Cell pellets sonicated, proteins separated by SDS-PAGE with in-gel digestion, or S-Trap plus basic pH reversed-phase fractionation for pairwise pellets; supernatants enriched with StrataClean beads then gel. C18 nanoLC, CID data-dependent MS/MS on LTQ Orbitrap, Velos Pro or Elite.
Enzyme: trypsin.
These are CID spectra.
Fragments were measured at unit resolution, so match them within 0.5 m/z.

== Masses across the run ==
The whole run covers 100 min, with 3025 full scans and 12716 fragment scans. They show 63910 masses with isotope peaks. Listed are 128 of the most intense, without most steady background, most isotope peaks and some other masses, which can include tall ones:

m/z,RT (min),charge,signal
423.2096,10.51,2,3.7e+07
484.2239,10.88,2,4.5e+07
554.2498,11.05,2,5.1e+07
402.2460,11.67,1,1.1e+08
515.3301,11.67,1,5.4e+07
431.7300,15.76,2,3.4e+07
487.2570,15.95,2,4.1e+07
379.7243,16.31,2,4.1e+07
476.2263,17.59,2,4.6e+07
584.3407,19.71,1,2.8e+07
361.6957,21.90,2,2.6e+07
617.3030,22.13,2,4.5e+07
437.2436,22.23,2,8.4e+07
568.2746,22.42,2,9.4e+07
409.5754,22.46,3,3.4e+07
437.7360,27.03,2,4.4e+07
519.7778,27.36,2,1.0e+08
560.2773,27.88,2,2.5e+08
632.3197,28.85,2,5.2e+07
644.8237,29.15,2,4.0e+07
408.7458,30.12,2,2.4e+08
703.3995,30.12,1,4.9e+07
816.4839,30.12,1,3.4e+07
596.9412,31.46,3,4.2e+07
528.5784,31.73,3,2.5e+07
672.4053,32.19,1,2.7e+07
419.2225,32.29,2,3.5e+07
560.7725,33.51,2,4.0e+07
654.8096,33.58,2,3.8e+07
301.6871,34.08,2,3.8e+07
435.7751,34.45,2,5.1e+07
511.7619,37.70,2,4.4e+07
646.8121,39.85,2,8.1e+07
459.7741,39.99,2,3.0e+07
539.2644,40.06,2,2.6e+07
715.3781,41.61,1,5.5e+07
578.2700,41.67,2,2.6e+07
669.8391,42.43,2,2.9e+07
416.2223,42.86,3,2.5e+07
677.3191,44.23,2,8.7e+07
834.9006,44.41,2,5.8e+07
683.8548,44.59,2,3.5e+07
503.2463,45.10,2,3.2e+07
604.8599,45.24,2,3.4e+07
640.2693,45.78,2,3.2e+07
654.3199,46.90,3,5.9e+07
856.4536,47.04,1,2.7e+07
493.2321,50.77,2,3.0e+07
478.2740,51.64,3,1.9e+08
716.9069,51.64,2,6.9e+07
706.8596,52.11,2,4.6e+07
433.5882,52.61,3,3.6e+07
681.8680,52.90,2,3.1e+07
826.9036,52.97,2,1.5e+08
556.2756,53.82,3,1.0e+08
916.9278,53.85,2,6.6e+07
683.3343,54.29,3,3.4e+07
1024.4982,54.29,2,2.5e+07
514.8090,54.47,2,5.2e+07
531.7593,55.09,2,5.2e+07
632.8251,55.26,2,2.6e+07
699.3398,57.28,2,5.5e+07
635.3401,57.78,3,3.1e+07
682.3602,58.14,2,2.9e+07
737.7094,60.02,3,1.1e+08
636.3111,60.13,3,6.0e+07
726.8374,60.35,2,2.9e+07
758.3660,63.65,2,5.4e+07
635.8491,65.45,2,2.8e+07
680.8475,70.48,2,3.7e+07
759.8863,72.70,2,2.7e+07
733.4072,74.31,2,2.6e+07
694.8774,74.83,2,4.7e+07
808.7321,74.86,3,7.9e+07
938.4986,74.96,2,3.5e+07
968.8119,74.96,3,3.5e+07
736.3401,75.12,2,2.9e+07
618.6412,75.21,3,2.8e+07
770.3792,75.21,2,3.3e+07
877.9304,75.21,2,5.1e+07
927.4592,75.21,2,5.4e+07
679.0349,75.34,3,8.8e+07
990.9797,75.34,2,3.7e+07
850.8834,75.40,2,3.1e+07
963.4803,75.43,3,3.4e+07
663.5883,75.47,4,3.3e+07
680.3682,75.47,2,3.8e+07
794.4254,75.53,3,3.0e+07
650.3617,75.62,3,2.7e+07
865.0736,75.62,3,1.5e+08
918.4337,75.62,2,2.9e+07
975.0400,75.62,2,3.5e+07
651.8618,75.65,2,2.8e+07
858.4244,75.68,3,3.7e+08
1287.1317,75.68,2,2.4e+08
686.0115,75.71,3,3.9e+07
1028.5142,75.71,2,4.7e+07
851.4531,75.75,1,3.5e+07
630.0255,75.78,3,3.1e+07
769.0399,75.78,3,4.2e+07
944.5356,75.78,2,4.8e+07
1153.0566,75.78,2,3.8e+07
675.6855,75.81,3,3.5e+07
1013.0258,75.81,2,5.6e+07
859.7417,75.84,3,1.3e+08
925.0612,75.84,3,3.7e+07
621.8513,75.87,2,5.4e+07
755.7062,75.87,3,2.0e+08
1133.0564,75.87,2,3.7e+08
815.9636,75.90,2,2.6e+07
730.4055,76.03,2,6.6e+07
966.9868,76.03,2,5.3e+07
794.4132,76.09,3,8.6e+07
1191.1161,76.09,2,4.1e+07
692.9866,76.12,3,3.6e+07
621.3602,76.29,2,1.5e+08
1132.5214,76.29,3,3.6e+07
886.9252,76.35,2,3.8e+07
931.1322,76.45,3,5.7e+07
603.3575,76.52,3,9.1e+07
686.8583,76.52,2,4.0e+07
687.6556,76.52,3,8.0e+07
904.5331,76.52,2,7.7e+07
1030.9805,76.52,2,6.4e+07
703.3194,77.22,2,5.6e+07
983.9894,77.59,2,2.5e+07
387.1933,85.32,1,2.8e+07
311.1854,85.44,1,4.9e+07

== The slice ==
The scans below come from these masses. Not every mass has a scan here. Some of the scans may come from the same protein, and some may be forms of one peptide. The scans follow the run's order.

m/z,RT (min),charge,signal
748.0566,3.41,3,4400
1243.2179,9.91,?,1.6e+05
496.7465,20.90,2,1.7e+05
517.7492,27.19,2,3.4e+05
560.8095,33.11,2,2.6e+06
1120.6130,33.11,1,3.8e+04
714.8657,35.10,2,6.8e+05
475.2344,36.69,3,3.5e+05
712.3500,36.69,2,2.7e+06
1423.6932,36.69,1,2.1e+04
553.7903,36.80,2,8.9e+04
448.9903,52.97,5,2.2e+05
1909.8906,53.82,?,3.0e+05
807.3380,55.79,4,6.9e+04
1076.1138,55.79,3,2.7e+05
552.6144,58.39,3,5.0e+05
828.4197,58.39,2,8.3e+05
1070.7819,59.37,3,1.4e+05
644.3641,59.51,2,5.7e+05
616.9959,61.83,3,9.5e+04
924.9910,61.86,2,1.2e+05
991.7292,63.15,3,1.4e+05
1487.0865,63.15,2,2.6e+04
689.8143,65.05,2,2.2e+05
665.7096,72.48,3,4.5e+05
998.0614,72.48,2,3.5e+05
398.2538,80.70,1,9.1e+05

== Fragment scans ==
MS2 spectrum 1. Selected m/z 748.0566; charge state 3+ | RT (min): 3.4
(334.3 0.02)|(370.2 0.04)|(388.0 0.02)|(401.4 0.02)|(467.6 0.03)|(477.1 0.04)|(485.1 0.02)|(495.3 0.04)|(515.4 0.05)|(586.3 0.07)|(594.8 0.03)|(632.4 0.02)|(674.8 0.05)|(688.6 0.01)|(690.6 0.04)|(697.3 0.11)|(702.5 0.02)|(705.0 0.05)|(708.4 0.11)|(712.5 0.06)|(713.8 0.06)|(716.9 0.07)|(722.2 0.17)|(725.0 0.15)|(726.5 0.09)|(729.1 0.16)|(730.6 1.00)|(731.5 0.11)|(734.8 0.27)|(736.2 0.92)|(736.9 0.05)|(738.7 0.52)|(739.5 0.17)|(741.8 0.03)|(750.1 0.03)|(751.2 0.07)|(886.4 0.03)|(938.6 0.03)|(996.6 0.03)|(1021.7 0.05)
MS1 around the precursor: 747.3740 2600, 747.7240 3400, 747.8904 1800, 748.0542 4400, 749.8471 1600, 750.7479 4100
Best hit: no peptide assigned

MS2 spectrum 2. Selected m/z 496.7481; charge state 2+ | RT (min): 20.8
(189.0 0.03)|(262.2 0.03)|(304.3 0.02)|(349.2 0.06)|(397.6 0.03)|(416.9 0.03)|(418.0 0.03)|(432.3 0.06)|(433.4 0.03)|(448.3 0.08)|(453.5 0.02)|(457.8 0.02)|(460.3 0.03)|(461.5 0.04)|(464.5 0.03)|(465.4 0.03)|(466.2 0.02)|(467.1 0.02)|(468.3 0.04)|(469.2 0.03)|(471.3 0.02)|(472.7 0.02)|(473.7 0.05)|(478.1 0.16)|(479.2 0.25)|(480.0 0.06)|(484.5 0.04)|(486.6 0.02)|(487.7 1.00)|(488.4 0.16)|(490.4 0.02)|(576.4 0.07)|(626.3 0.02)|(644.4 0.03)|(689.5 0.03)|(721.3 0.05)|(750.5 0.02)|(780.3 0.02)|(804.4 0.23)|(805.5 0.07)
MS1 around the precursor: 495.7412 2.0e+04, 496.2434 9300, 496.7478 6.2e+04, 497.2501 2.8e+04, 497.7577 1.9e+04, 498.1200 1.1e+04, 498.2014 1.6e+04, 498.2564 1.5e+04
Best hit: STDIQVSDK
Certainty: almost certain, 99%
Protein: TIGR00255 family protein (SAMN02745229_01260, A0A1M5X399, Butyrivibrio fibrisolvens)
Fragment assignments:
mz,ion
487.7,prec-H2O(2+)
804.4,y7
448.3,y4
805.5,y7 13C
576.4,y5
349.2,y3
644.4,b6
189.0,b2
689.5,y6
262.2,y2
626.3,b6-H2O
304.3,b3

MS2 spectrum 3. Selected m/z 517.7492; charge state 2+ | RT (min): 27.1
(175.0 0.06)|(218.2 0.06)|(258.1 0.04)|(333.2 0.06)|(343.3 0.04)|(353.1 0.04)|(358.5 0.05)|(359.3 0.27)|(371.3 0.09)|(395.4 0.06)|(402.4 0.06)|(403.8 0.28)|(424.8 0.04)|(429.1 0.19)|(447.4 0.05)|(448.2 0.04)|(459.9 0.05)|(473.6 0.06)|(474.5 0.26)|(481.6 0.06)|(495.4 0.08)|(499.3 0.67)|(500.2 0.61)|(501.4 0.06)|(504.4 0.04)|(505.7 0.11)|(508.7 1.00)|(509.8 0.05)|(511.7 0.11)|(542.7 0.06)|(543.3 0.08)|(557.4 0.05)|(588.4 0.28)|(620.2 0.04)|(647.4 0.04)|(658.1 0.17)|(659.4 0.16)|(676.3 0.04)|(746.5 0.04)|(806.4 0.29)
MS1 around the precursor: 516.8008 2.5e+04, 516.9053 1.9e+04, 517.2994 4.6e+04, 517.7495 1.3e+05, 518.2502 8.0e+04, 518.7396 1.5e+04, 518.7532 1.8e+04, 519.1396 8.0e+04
Best hit: EVFANDPSR
Certainty: almost certain, 98%
Protein: Putative multiple sugar transport system substrate-binding protein (SAMN02745229_01101, A0A1M5WNV7, Butyrivibrio fibrisolvens)
Fragment assignments:
mz,ion
508.7,prec-H2O(2+)
806.4,y7
588.4,y5
403.8,y7(2+)
359.3,y3
474.5,y4
659.4,y6
543.3,b5-H2O
175.0,y1
447.4,b4
676.3,b6

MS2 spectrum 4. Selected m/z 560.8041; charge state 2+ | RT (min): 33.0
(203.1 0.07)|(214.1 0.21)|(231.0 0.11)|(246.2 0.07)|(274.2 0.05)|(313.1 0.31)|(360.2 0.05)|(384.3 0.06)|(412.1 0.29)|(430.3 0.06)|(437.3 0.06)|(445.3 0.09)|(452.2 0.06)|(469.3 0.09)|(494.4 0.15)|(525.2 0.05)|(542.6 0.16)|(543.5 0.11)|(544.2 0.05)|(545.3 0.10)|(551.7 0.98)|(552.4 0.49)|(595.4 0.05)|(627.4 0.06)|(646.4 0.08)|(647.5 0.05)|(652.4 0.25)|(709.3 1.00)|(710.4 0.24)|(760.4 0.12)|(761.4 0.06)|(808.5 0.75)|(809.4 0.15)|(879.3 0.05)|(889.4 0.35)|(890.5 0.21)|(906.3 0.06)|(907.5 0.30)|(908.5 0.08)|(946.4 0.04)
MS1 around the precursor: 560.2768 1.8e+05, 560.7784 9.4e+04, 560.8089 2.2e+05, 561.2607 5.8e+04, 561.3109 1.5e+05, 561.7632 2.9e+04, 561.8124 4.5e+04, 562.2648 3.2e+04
Best hit: VNVVGGTGYVR
Certainty: highly likely, 90%
Protein: Uncharacterized conserved protein YgiM, contains N-terminal SH3 domain, DUF1202 family (SAMN02745229_03133, A0A1M6BDZ8, Butyrivibrio fibrisolvens)
Fragment assignments:
mz,ion
709.3,y7
551.7,prec-H2O(2+)
808.5,y8
313.1,b3
907.5,y9
412.1,b4
652.4,y6
710.4,y7 13C
214.1,b2
809.4,y8 13C
494.4,y4
469.3,b5
445.3,y9-H2O(2+)
908.5,y9 13C
437.3,y3
384.3,a4
452.2,b5-NH3
627.4,b7
595.4,y5
274.2,y2
946.4,b10

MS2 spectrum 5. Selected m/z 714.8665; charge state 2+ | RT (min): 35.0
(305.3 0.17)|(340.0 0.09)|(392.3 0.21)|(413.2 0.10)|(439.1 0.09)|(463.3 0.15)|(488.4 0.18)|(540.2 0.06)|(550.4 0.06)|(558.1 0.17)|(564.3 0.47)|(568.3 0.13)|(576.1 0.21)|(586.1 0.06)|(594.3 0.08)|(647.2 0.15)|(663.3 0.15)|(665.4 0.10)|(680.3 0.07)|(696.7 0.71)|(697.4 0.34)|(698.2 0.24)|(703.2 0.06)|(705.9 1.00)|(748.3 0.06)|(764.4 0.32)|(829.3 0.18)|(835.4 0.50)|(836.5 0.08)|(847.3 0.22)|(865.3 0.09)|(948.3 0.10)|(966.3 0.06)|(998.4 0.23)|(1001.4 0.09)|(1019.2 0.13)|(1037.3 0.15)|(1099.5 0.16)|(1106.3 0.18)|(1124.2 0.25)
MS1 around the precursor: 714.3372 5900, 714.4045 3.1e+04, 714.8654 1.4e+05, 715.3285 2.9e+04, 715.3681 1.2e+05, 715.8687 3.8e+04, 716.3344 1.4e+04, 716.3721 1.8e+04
Best hit: ETVTYATVTASSAK
Certainty: almost certain, 99%
Protein: Uncharacterized conserved protein YgiM, contains N-terminal SH3 domain, DUF1202 family (SAMN02745229_03133, A0A1M6BDZ8, Butyrivibrio fibrisolvens)
Fragment assignments:
mz,ion
705.9,prec-H2O(2+)
835.4,y9
564.3,y6
764.4,y8
998.4,y10
847.3,b8-H2O
392.3,y4
576.1,b5-H2O
305.3,y3
1099.5,y11
663.3,y7
463.3,y5
647.2,b6-H2O
1037.3,b10
948.3,b9-H2O
665.4,b6
413.2,b4-H2O
865.3,b8
594.3,b5
836.5,y9 13C
966.3,b9
550.4,y11(2+)
748.3,b7-H2O

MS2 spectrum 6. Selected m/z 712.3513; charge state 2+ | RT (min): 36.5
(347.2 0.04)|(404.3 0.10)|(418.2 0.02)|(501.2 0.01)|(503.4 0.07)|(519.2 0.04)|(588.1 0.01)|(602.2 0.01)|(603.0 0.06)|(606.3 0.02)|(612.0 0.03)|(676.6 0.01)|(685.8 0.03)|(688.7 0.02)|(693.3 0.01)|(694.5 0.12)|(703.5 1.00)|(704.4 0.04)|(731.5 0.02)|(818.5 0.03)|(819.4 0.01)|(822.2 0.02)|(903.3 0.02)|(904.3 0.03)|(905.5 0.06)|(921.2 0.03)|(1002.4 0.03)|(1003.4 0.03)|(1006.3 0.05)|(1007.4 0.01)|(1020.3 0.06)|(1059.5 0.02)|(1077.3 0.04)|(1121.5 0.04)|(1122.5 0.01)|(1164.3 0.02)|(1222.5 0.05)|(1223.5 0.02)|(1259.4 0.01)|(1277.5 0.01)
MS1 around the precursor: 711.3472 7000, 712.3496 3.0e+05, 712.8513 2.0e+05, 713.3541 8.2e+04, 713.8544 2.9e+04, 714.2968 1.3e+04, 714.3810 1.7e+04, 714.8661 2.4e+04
Best hit: SNTDTSSEVVGSLK
Certainty: almost certain, 99%
Protein: Uncharacterized conserved protein YgiM, contains N-terminal SH3 domain, DUF1202 family (SAMN02745229_03133, A0A1M6BDZ8, Butyrivibrio fibrisolvens)
Fragment assignments:
mz,ion
703.5,prec-H2O(2+)
404.3,y4
503.4,y5
905.5,y9
1020.3,b10
1222.5,y12
1077.3,b11
1121.5,y11
347.2,y3
519.2,b5
921.2,b9
818.5,y8
1002.4,b10-H2O
612.0,y12(2+)
904.3,b9-NH3
731.5,y7
1223.5,y12 13C
903.3,b9-H2O
418.2,b4
1059.5,b11-H2O
693.3,b7
1122.5,y11 13C
819.4,y8 13C

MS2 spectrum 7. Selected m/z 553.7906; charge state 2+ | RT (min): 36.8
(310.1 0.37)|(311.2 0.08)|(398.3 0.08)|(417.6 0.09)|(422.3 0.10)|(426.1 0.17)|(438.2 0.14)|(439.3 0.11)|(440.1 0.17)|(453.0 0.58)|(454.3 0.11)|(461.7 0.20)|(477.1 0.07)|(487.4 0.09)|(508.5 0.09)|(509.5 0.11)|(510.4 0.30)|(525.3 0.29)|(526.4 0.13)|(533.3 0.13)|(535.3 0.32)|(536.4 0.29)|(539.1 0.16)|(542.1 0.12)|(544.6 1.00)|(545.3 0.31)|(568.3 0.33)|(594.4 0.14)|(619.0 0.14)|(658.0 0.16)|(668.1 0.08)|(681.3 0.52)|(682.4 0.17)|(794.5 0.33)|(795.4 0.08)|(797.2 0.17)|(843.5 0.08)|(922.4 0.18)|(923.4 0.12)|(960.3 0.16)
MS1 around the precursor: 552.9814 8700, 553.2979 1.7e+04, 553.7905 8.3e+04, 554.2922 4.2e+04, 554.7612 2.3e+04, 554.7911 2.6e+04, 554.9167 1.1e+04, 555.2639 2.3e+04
Best hit: SPQIIEEYK
Certainty: almost certain, 99%
Protein: TIGR00255 family protein (SAMN02745229_01260, A0A1M5X399, Butyrivibrio fibrisolvens)
Fragment assignments:
mz,ion
544.6,prec-H2O(2+)
681.3,y5
310.1,y2
794.5,y6
568.3,y4
510.4,y8(2+)
461.7,y7(2+)
922.4,y7
682.4,y5 13C
426.1,b4
797.2,b7
539.1,b5
960.3,b8
923.4,y7 13C
795.4,y6 13C
668.1,b6

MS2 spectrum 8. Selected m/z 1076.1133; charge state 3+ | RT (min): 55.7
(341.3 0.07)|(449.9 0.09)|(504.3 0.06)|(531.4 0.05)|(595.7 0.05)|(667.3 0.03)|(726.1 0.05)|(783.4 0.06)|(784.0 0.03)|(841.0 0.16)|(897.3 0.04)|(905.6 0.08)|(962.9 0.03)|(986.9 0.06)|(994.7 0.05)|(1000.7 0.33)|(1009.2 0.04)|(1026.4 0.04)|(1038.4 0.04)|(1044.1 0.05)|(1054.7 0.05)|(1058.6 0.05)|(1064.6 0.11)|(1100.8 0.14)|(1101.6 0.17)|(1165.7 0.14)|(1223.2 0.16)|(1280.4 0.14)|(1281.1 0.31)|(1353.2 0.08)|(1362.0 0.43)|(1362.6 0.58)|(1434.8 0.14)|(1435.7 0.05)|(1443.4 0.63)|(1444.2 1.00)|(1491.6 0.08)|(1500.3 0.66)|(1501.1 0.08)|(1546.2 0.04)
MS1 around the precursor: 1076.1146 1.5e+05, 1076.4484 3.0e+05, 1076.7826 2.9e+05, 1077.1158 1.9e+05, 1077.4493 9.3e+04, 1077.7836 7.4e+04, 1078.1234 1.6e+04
Best hit: NLLYYDDEGGNYEDDNM(ox)QYEDEPRPR
Certainty: almost certain, 99%
Protein: Uncharacterized conserved protein YgiM, contains N-terminal SH3 domain, DUF1202 family (SAMN02745229_03133, A0A1M6BDZ8, Butyrivibrio fibrisolvens)
Fragment assignments:
mz,ion
1500.3,y24(2+)
1443.4,y23(2+)
1362.0,y22(2+)
1000.7,y24(3+)
841.0,y13(2+)
1223.2,y20(2+)
1100.8,y18(2+)
1280.4,y21(2+)
1165.7,y19(2+)
1434.8,y23-H2O(2+)
449.9,y7(2+)
905.6,y14(2+)
1353.2,y22-H2O(2+)
341.3,b3
783.4,y12(2+)
986.9,y15(2+)
504.3,b4
531.4,y8(2+)
726.1,y11(2+)
1044.1,y16(2+)
1038.4,y25(3+)
897.3,b7
1026.4,b8
667.3,b5
962.9,y23(3+)

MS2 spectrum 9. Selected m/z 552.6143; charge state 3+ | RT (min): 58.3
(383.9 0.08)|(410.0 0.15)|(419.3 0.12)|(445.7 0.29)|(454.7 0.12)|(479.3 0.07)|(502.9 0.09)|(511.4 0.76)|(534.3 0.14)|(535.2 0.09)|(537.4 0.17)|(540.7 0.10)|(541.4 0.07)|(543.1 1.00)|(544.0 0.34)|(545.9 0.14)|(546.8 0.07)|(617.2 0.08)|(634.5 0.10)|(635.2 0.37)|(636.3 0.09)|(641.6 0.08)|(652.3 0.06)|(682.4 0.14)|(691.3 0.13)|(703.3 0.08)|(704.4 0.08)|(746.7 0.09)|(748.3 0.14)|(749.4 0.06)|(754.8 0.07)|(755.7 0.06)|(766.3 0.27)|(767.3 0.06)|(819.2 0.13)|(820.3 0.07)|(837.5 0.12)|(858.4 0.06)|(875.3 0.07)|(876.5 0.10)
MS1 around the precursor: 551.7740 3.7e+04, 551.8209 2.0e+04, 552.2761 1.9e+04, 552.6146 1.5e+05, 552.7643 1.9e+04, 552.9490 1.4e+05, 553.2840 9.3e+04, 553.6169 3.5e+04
Best hit: YSVEGVLAANDYVQK
Certainty: almost certain, 99%
Protein: Uncharacterized conserved protein YgiM, contains N-terminal SH3 domain, DUF1202 family (SAMN02745229_03133, A0A1M6BDZ8, Butyrivibrio fibrisolvens)
Fragment assignments:
mz,ion
511.4,y9(2+)
635.2,b6
445.7,b9(2+) or y8-H2O(2+)
766.3,y6
537.4,y4
410.0,b8(2+) or y7-H2O(2+)
682.4,b13-H2O(2+)
748.3,b7
819.2,b8
691.3,b13(2+)
419.3,y7(2+)
454.7,y8(2+)
837.5,y7
636.3,b6 13C
617.2,b6-H2O
703.3,y13(2+)
820.3,b8 13C
479.3,b4
749.4,b7 13C
652.3,y5
767.3,y6 13C

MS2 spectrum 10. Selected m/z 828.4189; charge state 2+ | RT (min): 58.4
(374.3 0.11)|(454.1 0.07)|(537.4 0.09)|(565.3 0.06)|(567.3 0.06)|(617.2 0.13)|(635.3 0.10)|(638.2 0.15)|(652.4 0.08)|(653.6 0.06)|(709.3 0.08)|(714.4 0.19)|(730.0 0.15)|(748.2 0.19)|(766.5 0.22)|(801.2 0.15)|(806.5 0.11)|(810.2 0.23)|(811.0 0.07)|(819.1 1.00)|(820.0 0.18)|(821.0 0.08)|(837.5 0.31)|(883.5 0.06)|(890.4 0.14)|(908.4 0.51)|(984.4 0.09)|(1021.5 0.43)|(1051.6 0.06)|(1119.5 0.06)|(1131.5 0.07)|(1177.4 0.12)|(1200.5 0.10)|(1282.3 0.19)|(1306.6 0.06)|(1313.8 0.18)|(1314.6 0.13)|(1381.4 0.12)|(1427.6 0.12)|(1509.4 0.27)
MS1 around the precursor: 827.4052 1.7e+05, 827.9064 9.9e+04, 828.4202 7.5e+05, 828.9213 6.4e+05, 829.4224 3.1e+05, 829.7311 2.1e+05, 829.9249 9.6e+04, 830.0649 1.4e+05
The same neutral mass as scan 9, at another charge and at about the same time. The peaks in common include scan 9's b6, b7, y4, y5, y6 and y7.
Best hit: YSVEGVLAANDYVQK
Certainty: almost certain, 99%
Protein: Uncharacterized conserved protein YgiM, contains N-terminal SH3 domain, DUF1202 family (SAMN02745229_03133, A0A1M6BDZ8, Butyrivibrio fibrisolvens)
Fragment assignments:
mz,ion
819.1,prec-H2O(2+)
908.4,y8
1021.5,y9
837.5,y7
1509.4,b14
766.5,y6
1282.3,b12
748.2,b7
801.2,b8-H2O
890.4,b9
617.2,b6-H2O
1381.4,b13
1177.4,y11
374.3,y3
635.3,b6
537.4,y4
652.4,y5
1306.6,y12
1119.5,b11

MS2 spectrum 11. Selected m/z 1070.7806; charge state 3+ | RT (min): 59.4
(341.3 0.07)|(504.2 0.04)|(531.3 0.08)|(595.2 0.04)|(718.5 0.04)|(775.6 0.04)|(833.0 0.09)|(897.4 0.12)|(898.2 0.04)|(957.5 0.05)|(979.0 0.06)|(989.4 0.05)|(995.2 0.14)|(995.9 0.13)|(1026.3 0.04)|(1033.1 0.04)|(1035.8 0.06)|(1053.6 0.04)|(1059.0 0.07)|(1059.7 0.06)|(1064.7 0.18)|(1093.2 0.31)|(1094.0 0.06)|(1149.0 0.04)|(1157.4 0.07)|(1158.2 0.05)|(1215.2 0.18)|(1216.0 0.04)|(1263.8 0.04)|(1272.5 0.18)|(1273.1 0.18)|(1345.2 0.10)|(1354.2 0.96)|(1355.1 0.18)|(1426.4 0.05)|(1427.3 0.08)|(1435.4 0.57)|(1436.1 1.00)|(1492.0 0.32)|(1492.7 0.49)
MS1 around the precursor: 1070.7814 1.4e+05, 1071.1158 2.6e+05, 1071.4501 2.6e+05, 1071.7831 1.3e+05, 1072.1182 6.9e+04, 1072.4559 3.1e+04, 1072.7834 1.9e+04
Relative to scan 8, this peptide measures about 16.00 Da lighter. Recurring here: scan 8's b3, b4, b8 and y8(2+). Shifted by that mass, divided by the ion's charge: that scan's y12(2+) to 775.6, y13(2+) to 833.0, y15(2+) to 979.0, y18(2+) to 1093.2, y20(2+) to 1215.2.
Best hit: NLLYYDDEGGNYEDDNMQYEDEPRPR
Certainty: almost certain, 99%
Protein: Uncharacterized conserved protein YgiM, contains N-terminal SH3 domain, DUF1202 family (SAMN02745229_03133, A0A1M6BDZ8, Butyrivibrio fibrisolvens)
Fragment assignments:
mz,ion
1354.2,y22(2+)
1435.4,y23(2+)
1492.0,y24(2+)
1093.2,y18(2+)
1064.7,y17(2+)
1272.5,y21(2+)
1215.2,y20(2+)
995.2,y24(3+)
897.4,b7 or y14(2+)
1345.2,y22-H2O(2+)
833.0,y13(2+)
531.3,y8(2+)
341.3,b3
979.0,y15(2+)
957.5,y23(3+)
504.2,b4
1026.3,b8
775.6,y12(2+)
595.2,y9(2+)
1033.1,y25(3+)

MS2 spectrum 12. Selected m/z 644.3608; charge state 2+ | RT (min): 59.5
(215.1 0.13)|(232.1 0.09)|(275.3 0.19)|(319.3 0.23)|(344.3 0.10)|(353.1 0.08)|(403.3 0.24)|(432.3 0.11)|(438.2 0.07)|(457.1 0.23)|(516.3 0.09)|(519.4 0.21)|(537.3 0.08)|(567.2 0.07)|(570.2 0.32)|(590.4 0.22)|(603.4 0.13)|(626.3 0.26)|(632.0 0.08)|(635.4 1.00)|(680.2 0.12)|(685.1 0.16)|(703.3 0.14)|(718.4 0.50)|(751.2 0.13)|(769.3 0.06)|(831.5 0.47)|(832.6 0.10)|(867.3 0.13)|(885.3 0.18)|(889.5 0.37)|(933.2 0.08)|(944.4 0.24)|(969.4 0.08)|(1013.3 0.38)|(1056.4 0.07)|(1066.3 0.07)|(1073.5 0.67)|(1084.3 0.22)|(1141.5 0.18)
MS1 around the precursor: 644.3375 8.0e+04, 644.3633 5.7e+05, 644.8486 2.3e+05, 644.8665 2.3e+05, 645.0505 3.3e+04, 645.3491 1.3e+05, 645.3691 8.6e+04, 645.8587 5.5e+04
Best hit: TIEIIDSLQAGK
Certainty: almost certain, 99%
Protein: Putative multiple sugar transport system substrate-binding protein (SAMN02745229_01101, A0A1M5WNV7, Butyrivibrio fibrisolvens)
Fragment assignments:
mz,ion
635.4,prec-H2O(2+)
1073.5,y10
718.4,y7
831.5,y8
1013.3,b9
570.2,b5
944.4,y9
403.3,y4
457.1,b4
1084.3,b10
275.3,y3
1141.5,b11
885.3,b8
685.1,b6
603.4,y6
867.3,b8-H2O
215.1,b2
832.6,y8 13C
344.3,b3
516.3,y5
537.3,y10(2+)
1066.3,b10-H2O

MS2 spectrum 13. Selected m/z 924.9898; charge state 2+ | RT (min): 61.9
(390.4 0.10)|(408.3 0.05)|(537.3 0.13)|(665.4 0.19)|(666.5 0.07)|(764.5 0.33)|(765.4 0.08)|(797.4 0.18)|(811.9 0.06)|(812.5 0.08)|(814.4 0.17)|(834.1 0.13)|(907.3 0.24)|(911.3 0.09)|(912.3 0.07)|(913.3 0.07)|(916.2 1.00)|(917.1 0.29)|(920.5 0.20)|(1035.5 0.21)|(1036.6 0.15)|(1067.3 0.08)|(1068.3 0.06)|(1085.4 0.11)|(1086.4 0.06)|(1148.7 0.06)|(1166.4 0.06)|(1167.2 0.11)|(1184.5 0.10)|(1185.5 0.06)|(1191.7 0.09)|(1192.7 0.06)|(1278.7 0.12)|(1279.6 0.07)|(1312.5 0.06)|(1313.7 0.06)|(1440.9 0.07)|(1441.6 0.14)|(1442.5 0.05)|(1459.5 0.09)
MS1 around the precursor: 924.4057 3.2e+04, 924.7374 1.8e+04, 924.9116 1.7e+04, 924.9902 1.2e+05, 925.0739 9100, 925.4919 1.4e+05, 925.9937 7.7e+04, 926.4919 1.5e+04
Best hit: LLENTSGVDGVVQFGSVK
Certainty: almost certain, 99%
Protein: Putative multiple sugar transport system substrate-binding protein (SAMN02745229_01101, A0A1M5WNV7, Butyrivibrio fibrisolvens)
Fragment assignments:
mz,ion
916.2,prec-H2O(2+)
764.5,y7
1035.5,y10
920.5,y9
665.4,y6
797.4,b8-NH3
814.4,b8
1036.6,y10 13C
537.3,y5
1278.7,y13
1085.4,b11
1184.5,b12
390.4,y4
1191.7,y12
765.4,y7 13C
1279.6,y13 13C
666.5,y6 13C
1192.7,y12 13C
1086.4,b11 13C
1185.5,b12 13C
811.9,y16(2+)
1312.5,b13

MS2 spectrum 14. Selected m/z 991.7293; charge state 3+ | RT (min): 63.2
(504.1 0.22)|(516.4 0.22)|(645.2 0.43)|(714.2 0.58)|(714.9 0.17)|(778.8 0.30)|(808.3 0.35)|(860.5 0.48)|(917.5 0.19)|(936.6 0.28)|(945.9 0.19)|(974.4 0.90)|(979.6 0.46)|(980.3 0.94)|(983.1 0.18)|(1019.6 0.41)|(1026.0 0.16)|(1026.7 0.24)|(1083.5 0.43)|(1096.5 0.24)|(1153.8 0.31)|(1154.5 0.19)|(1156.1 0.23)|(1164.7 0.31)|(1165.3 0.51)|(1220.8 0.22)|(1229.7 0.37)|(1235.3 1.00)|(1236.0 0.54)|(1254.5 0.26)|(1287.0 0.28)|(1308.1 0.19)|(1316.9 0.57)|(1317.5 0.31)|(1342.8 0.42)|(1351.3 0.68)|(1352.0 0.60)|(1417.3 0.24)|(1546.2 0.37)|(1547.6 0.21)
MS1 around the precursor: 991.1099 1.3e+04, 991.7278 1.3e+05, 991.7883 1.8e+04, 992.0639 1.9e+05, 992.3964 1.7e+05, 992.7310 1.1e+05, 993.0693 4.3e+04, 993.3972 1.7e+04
Against scan 8, the neutral mass is about 253.15 Da lighter. Recurring here: scan 8's b4. Shifted by that mass, divided by the ion's charge: scan 8's y13(2+) to 714.2 (y11(2+) here), y14(2+) to 778.8 (y12(2+) here), y15(2+) to 860.5 (y13(2+) here), y16(2+) to 917.5 (y14(2+) here), y18(2+) to 974.4 (y16(2+) here).
Best hit: NLLYYDDEGGNYEDDNM(ox)QYEDEPR
Certainty: almost certain, 99%
Protein: Uncharacterized conserved protein YgiM, contains N-terminal SH3 domain, DUF1202 family (SAMN02745229_03133, A0A1M6BDZ8, Butyrivibrio fibrisolvens)
Fragment assignments:
mz,ion
1235.3,y20(2+)
974.4,y16(2+)
1351.3,b22(2+)
714.2,y11(2+)
1316.9,y21(2+)
1165.3,b19(2+)
860.5,y13(2+)
645.2,y5
1342.8,b22-H2O(2+)
1019.6,b17(2+)
1229.7,b20(2+)
808.3,y6
1153.8,y19(2+)
778.8,y12(2+)
1287.0,b21(2+)
1254.5,b11
1096.5,y18(2+)
1417.3,b12
1156.1,b19-H2O(2+)
504.1,b4
1220.8,b20-H2O(2+)
516.4,y4
917.5,y14(2+)
1308.1,y21-H2O(2+)
945.9,y15(2+) or b16(2+)

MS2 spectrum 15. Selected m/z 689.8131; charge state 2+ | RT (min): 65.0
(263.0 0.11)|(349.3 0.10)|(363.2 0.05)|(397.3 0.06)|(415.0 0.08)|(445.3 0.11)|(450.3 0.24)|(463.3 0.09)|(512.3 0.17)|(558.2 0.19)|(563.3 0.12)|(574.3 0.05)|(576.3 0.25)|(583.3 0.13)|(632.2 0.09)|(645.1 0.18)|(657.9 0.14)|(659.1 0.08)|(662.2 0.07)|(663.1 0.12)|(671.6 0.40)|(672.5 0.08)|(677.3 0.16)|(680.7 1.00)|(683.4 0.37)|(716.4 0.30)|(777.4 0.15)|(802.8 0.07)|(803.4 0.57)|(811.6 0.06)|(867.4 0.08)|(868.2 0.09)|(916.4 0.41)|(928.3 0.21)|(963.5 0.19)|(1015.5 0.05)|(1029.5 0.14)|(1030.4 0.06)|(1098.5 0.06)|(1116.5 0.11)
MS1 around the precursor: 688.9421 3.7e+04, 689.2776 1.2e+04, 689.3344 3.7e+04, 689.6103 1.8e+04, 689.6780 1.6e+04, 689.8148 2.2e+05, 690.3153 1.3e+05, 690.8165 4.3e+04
Best hit: M(ox)DSLLSGFYSDK
Certainty: almost certain, 99%
Protein: Putative multiple sugar transport system substrate-binding protein (SAMN02745229_01101, A0A1M5WNV7, Butyrivibrio fibrisolvens)
Fragment assignments:
mz,ion
680.7,prec-H2O(2+)
803.4,y7
916.4,y8
716.4,y6
576.3,b5
558.2,b5-H2O
512.3,y4
1029.5,y9
663.1,b6
1116.5,y10
445.3,b4-H2O
263.0,b2
349.3,y3
463.3,b4
867.4,b8
1098.5,y10-H2O

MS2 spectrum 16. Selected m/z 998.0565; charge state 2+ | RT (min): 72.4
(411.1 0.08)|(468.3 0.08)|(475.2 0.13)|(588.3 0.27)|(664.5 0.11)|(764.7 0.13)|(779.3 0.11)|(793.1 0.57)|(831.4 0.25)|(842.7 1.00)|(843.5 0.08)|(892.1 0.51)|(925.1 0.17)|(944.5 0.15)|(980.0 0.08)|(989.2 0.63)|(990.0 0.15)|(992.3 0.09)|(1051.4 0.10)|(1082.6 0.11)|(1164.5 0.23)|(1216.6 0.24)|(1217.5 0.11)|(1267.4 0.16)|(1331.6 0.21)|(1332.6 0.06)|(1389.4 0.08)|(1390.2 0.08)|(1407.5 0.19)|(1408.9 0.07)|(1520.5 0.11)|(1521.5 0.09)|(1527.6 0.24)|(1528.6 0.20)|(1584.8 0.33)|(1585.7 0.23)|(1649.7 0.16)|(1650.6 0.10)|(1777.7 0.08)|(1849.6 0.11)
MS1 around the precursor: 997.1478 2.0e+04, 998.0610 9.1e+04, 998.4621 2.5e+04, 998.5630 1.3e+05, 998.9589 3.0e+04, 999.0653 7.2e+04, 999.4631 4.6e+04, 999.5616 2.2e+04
Best hit: VIVVGPVDGSQLGSVLEQAK
Certainty: almost certain, 99%
Protein: Putative multiple sugar transport system substrate-binding protein (SAMN02745229_01101, A0A1M5WNV7, Butyrivibrio fibrisolvens)
Fragment assignments:
mz,ion
842.7,y17(2+)
989.2,prec-H2O(2+)
793.1,y16(2+)
892.1,y18(2+)
1584.8,y16
588.3,y5
831.4,y8
1216.6,y12
1527.6,y15
1164.5,b12
1585.7,y16 13C
1331.6,y13
1528.6,y15 13C
1407.5,b15
1649.7,b17
944.5,y9
764.7,y15(2+)
475.2,y4
779.3,b8
664.5,b7
1217.5,y12 13C
1051.4,b11
1650.6,b17 13C
411.1,b4
468.3,b5
1777.7,b18
1332.6,y13 13C

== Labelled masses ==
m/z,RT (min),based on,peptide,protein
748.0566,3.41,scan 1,no label,-
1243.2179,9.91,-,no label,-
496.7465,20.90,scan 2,STDIQVSDK,TIGR00255 family protein (A0A1M5X399)
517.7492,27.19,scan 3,EVFANDPSR,Putative multiple sugar transport system substrate-binding protein (A0A1M5WNV7)
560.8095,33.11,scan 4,VNVVGGTGYVR,"Uncharacterized conserved protein YgiM, contains N-terminal SH3 domain, DUF1202 family (A0A1M6BDZ8)"
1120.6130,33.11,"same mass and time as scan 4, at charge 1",VNVVGGTGYVR,"Uncharacterized conserved protein YgiM, contains N-terminal SH3 domain, DUF1202 family (A0A1M6BDZ8)"
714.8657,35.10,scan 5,ETVTYATVTASSAK,"Uncharacterized conserved protein YgiM, contains N-terminal SH3 domain, DUF1202 family (A0A1M6BDZ8)"
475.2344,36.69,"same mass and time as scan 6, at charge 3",SNTDTSSEVVGSLK,"Uncharacterized conserved protein YgiM, contains N-terminal SH3 domain, DUF1202 family (A0A1M6BDZ8)"
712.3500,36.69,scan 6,SNTDTSSEVVGSLK,"Uncharacterized conserved protein YgiM, contains N-terminal SH3 domain, DUF1202 family (A0A1M6BDZ8)"
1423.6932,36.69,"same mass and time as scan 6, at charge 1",SNTDTSSEVVGSLK,"Uncharacterized conserved protein YgiM, contains N-terminal SH3 domain, DUF1202 family (A0A1M6BDZ8)"
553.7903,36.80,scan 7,SPQIIEEYK,TIGR00255 family protein (A0A1M5X399)
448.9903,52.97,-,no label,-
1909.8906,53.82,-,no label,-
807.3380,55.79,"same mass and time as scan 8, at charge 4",NLLYYDDEGGNYEDDNM(ox)QYEDEPRPR,"Uncharacterized conserved protein YgiM, contains N-terminal SH3 domain, DUF1202 family (A0A1M6BDZ8)"
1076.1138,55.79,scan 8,NLLYYDDEGGNYEDDNM(ox)QYEDEPRPR,"Uncharacterized conserved protein YgiM, contains N-terminal SH3 domain, DUF1202 family (A0A1M6BDZ8)"
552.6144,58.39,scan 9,YSVEGVLAANDYVQK,"Uncharacterized conserved protein YgiM, contains N-terminal SH3 domain, DUF1202 family (A0A1M6BDZ8)"
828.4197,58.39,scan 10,YSVEGVLAANDYVQK,"Uncharacterized conserved protein YgiM, contains N-terminal SH3 domain, DUF1202 family (A0A1M6BDZ8)"
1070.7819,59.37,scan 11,NLLYYDDEGGNYEDDNMQYEDEPRPR,"Uncharacterized conserved protein YgiM, contains N-terminal SH3 domain, DUF1202 family (A0A1M6BDZ8)"
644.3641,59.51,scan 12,TIEIIDSLQAGK,Putative multiple sugar transport system substrate-binding protein (A0A1M5WNV7)
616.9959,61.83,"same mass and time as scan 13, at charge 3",LLENTSGVDGVVQFGSVK,Putative multiple sugar transport system substrate-binding protein (A0A1M5WNV7)
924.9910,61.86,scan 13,LLENTSGVDGVVQFGSVK,Putative multiple sugar transport system substrate-binding protein (A0A1M5WNV7)
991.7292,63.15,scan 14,NLLYYDDEGGNYEDDNM(ox)QYEDEPR,"Uncharacterized conserved protein YgiM, contains N-terminal SH3 domain, DUF1202 family (A0A1M6BDZ8)"
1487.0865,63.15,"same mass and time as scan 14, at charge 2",NLLYYDDEGGNYEDDNM(ox)QYEDEPR,"Uncharacterized conserved protein YgiM, contains N-terminal SH3 domain, DUF1202 family (A0A1M6BDZ8)"
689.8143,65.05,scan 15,M(ox)DSLLSGFYSDK,Putative multiple sugar transport system substrate-binding protein (A0A1M5WNV7)
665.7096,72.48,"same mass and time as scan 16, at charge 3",VIVVGPVDGSQLGSVLEQAK,Putative multiple sugar transport system substrate-binding protein (A0A1M5WNV7)
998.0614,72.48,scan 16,VIVVGPVDGSQLGSVLEQAK,Putative multiple sugar transport system substrate-binding protein (A0A1M5WNV7)
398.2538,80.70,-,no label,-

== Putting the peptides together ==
- Scans 2 and 7: 2 peptides of TIGR00255 family protein (SAMN02745229_01260, A0A1M5X399, Butyrivibrio fibrisolvens). These scans cover residues 177-185 and 268-276 of its 295 residues.
- Scans 3, 12, 13, 15 and 16: 5 peptides of Putative multiple sugar transport system substrate-binding protein (SAMN02745229_01101, A0A1M5WNV7, Butyrivibrio fibrisolvens). These scans cover residues 115-134, 146-163, 245-256, 319-330 and 363-371 of its 376 residues.
- Scans 4, 5, 6, 8, 9, 10, 11 and 14: 6 peptides of Uncharacterized conserved protein YgiM, contains N-terminal SH3 domain, DUF1202 family (SAMN02745229_03133, A0A1M6BDZ8, Butyrivibrio fibrisolvens). These scans cover residues 32-45, 48-61, 83-93, 305-319 and 353-378 of its 469 residues.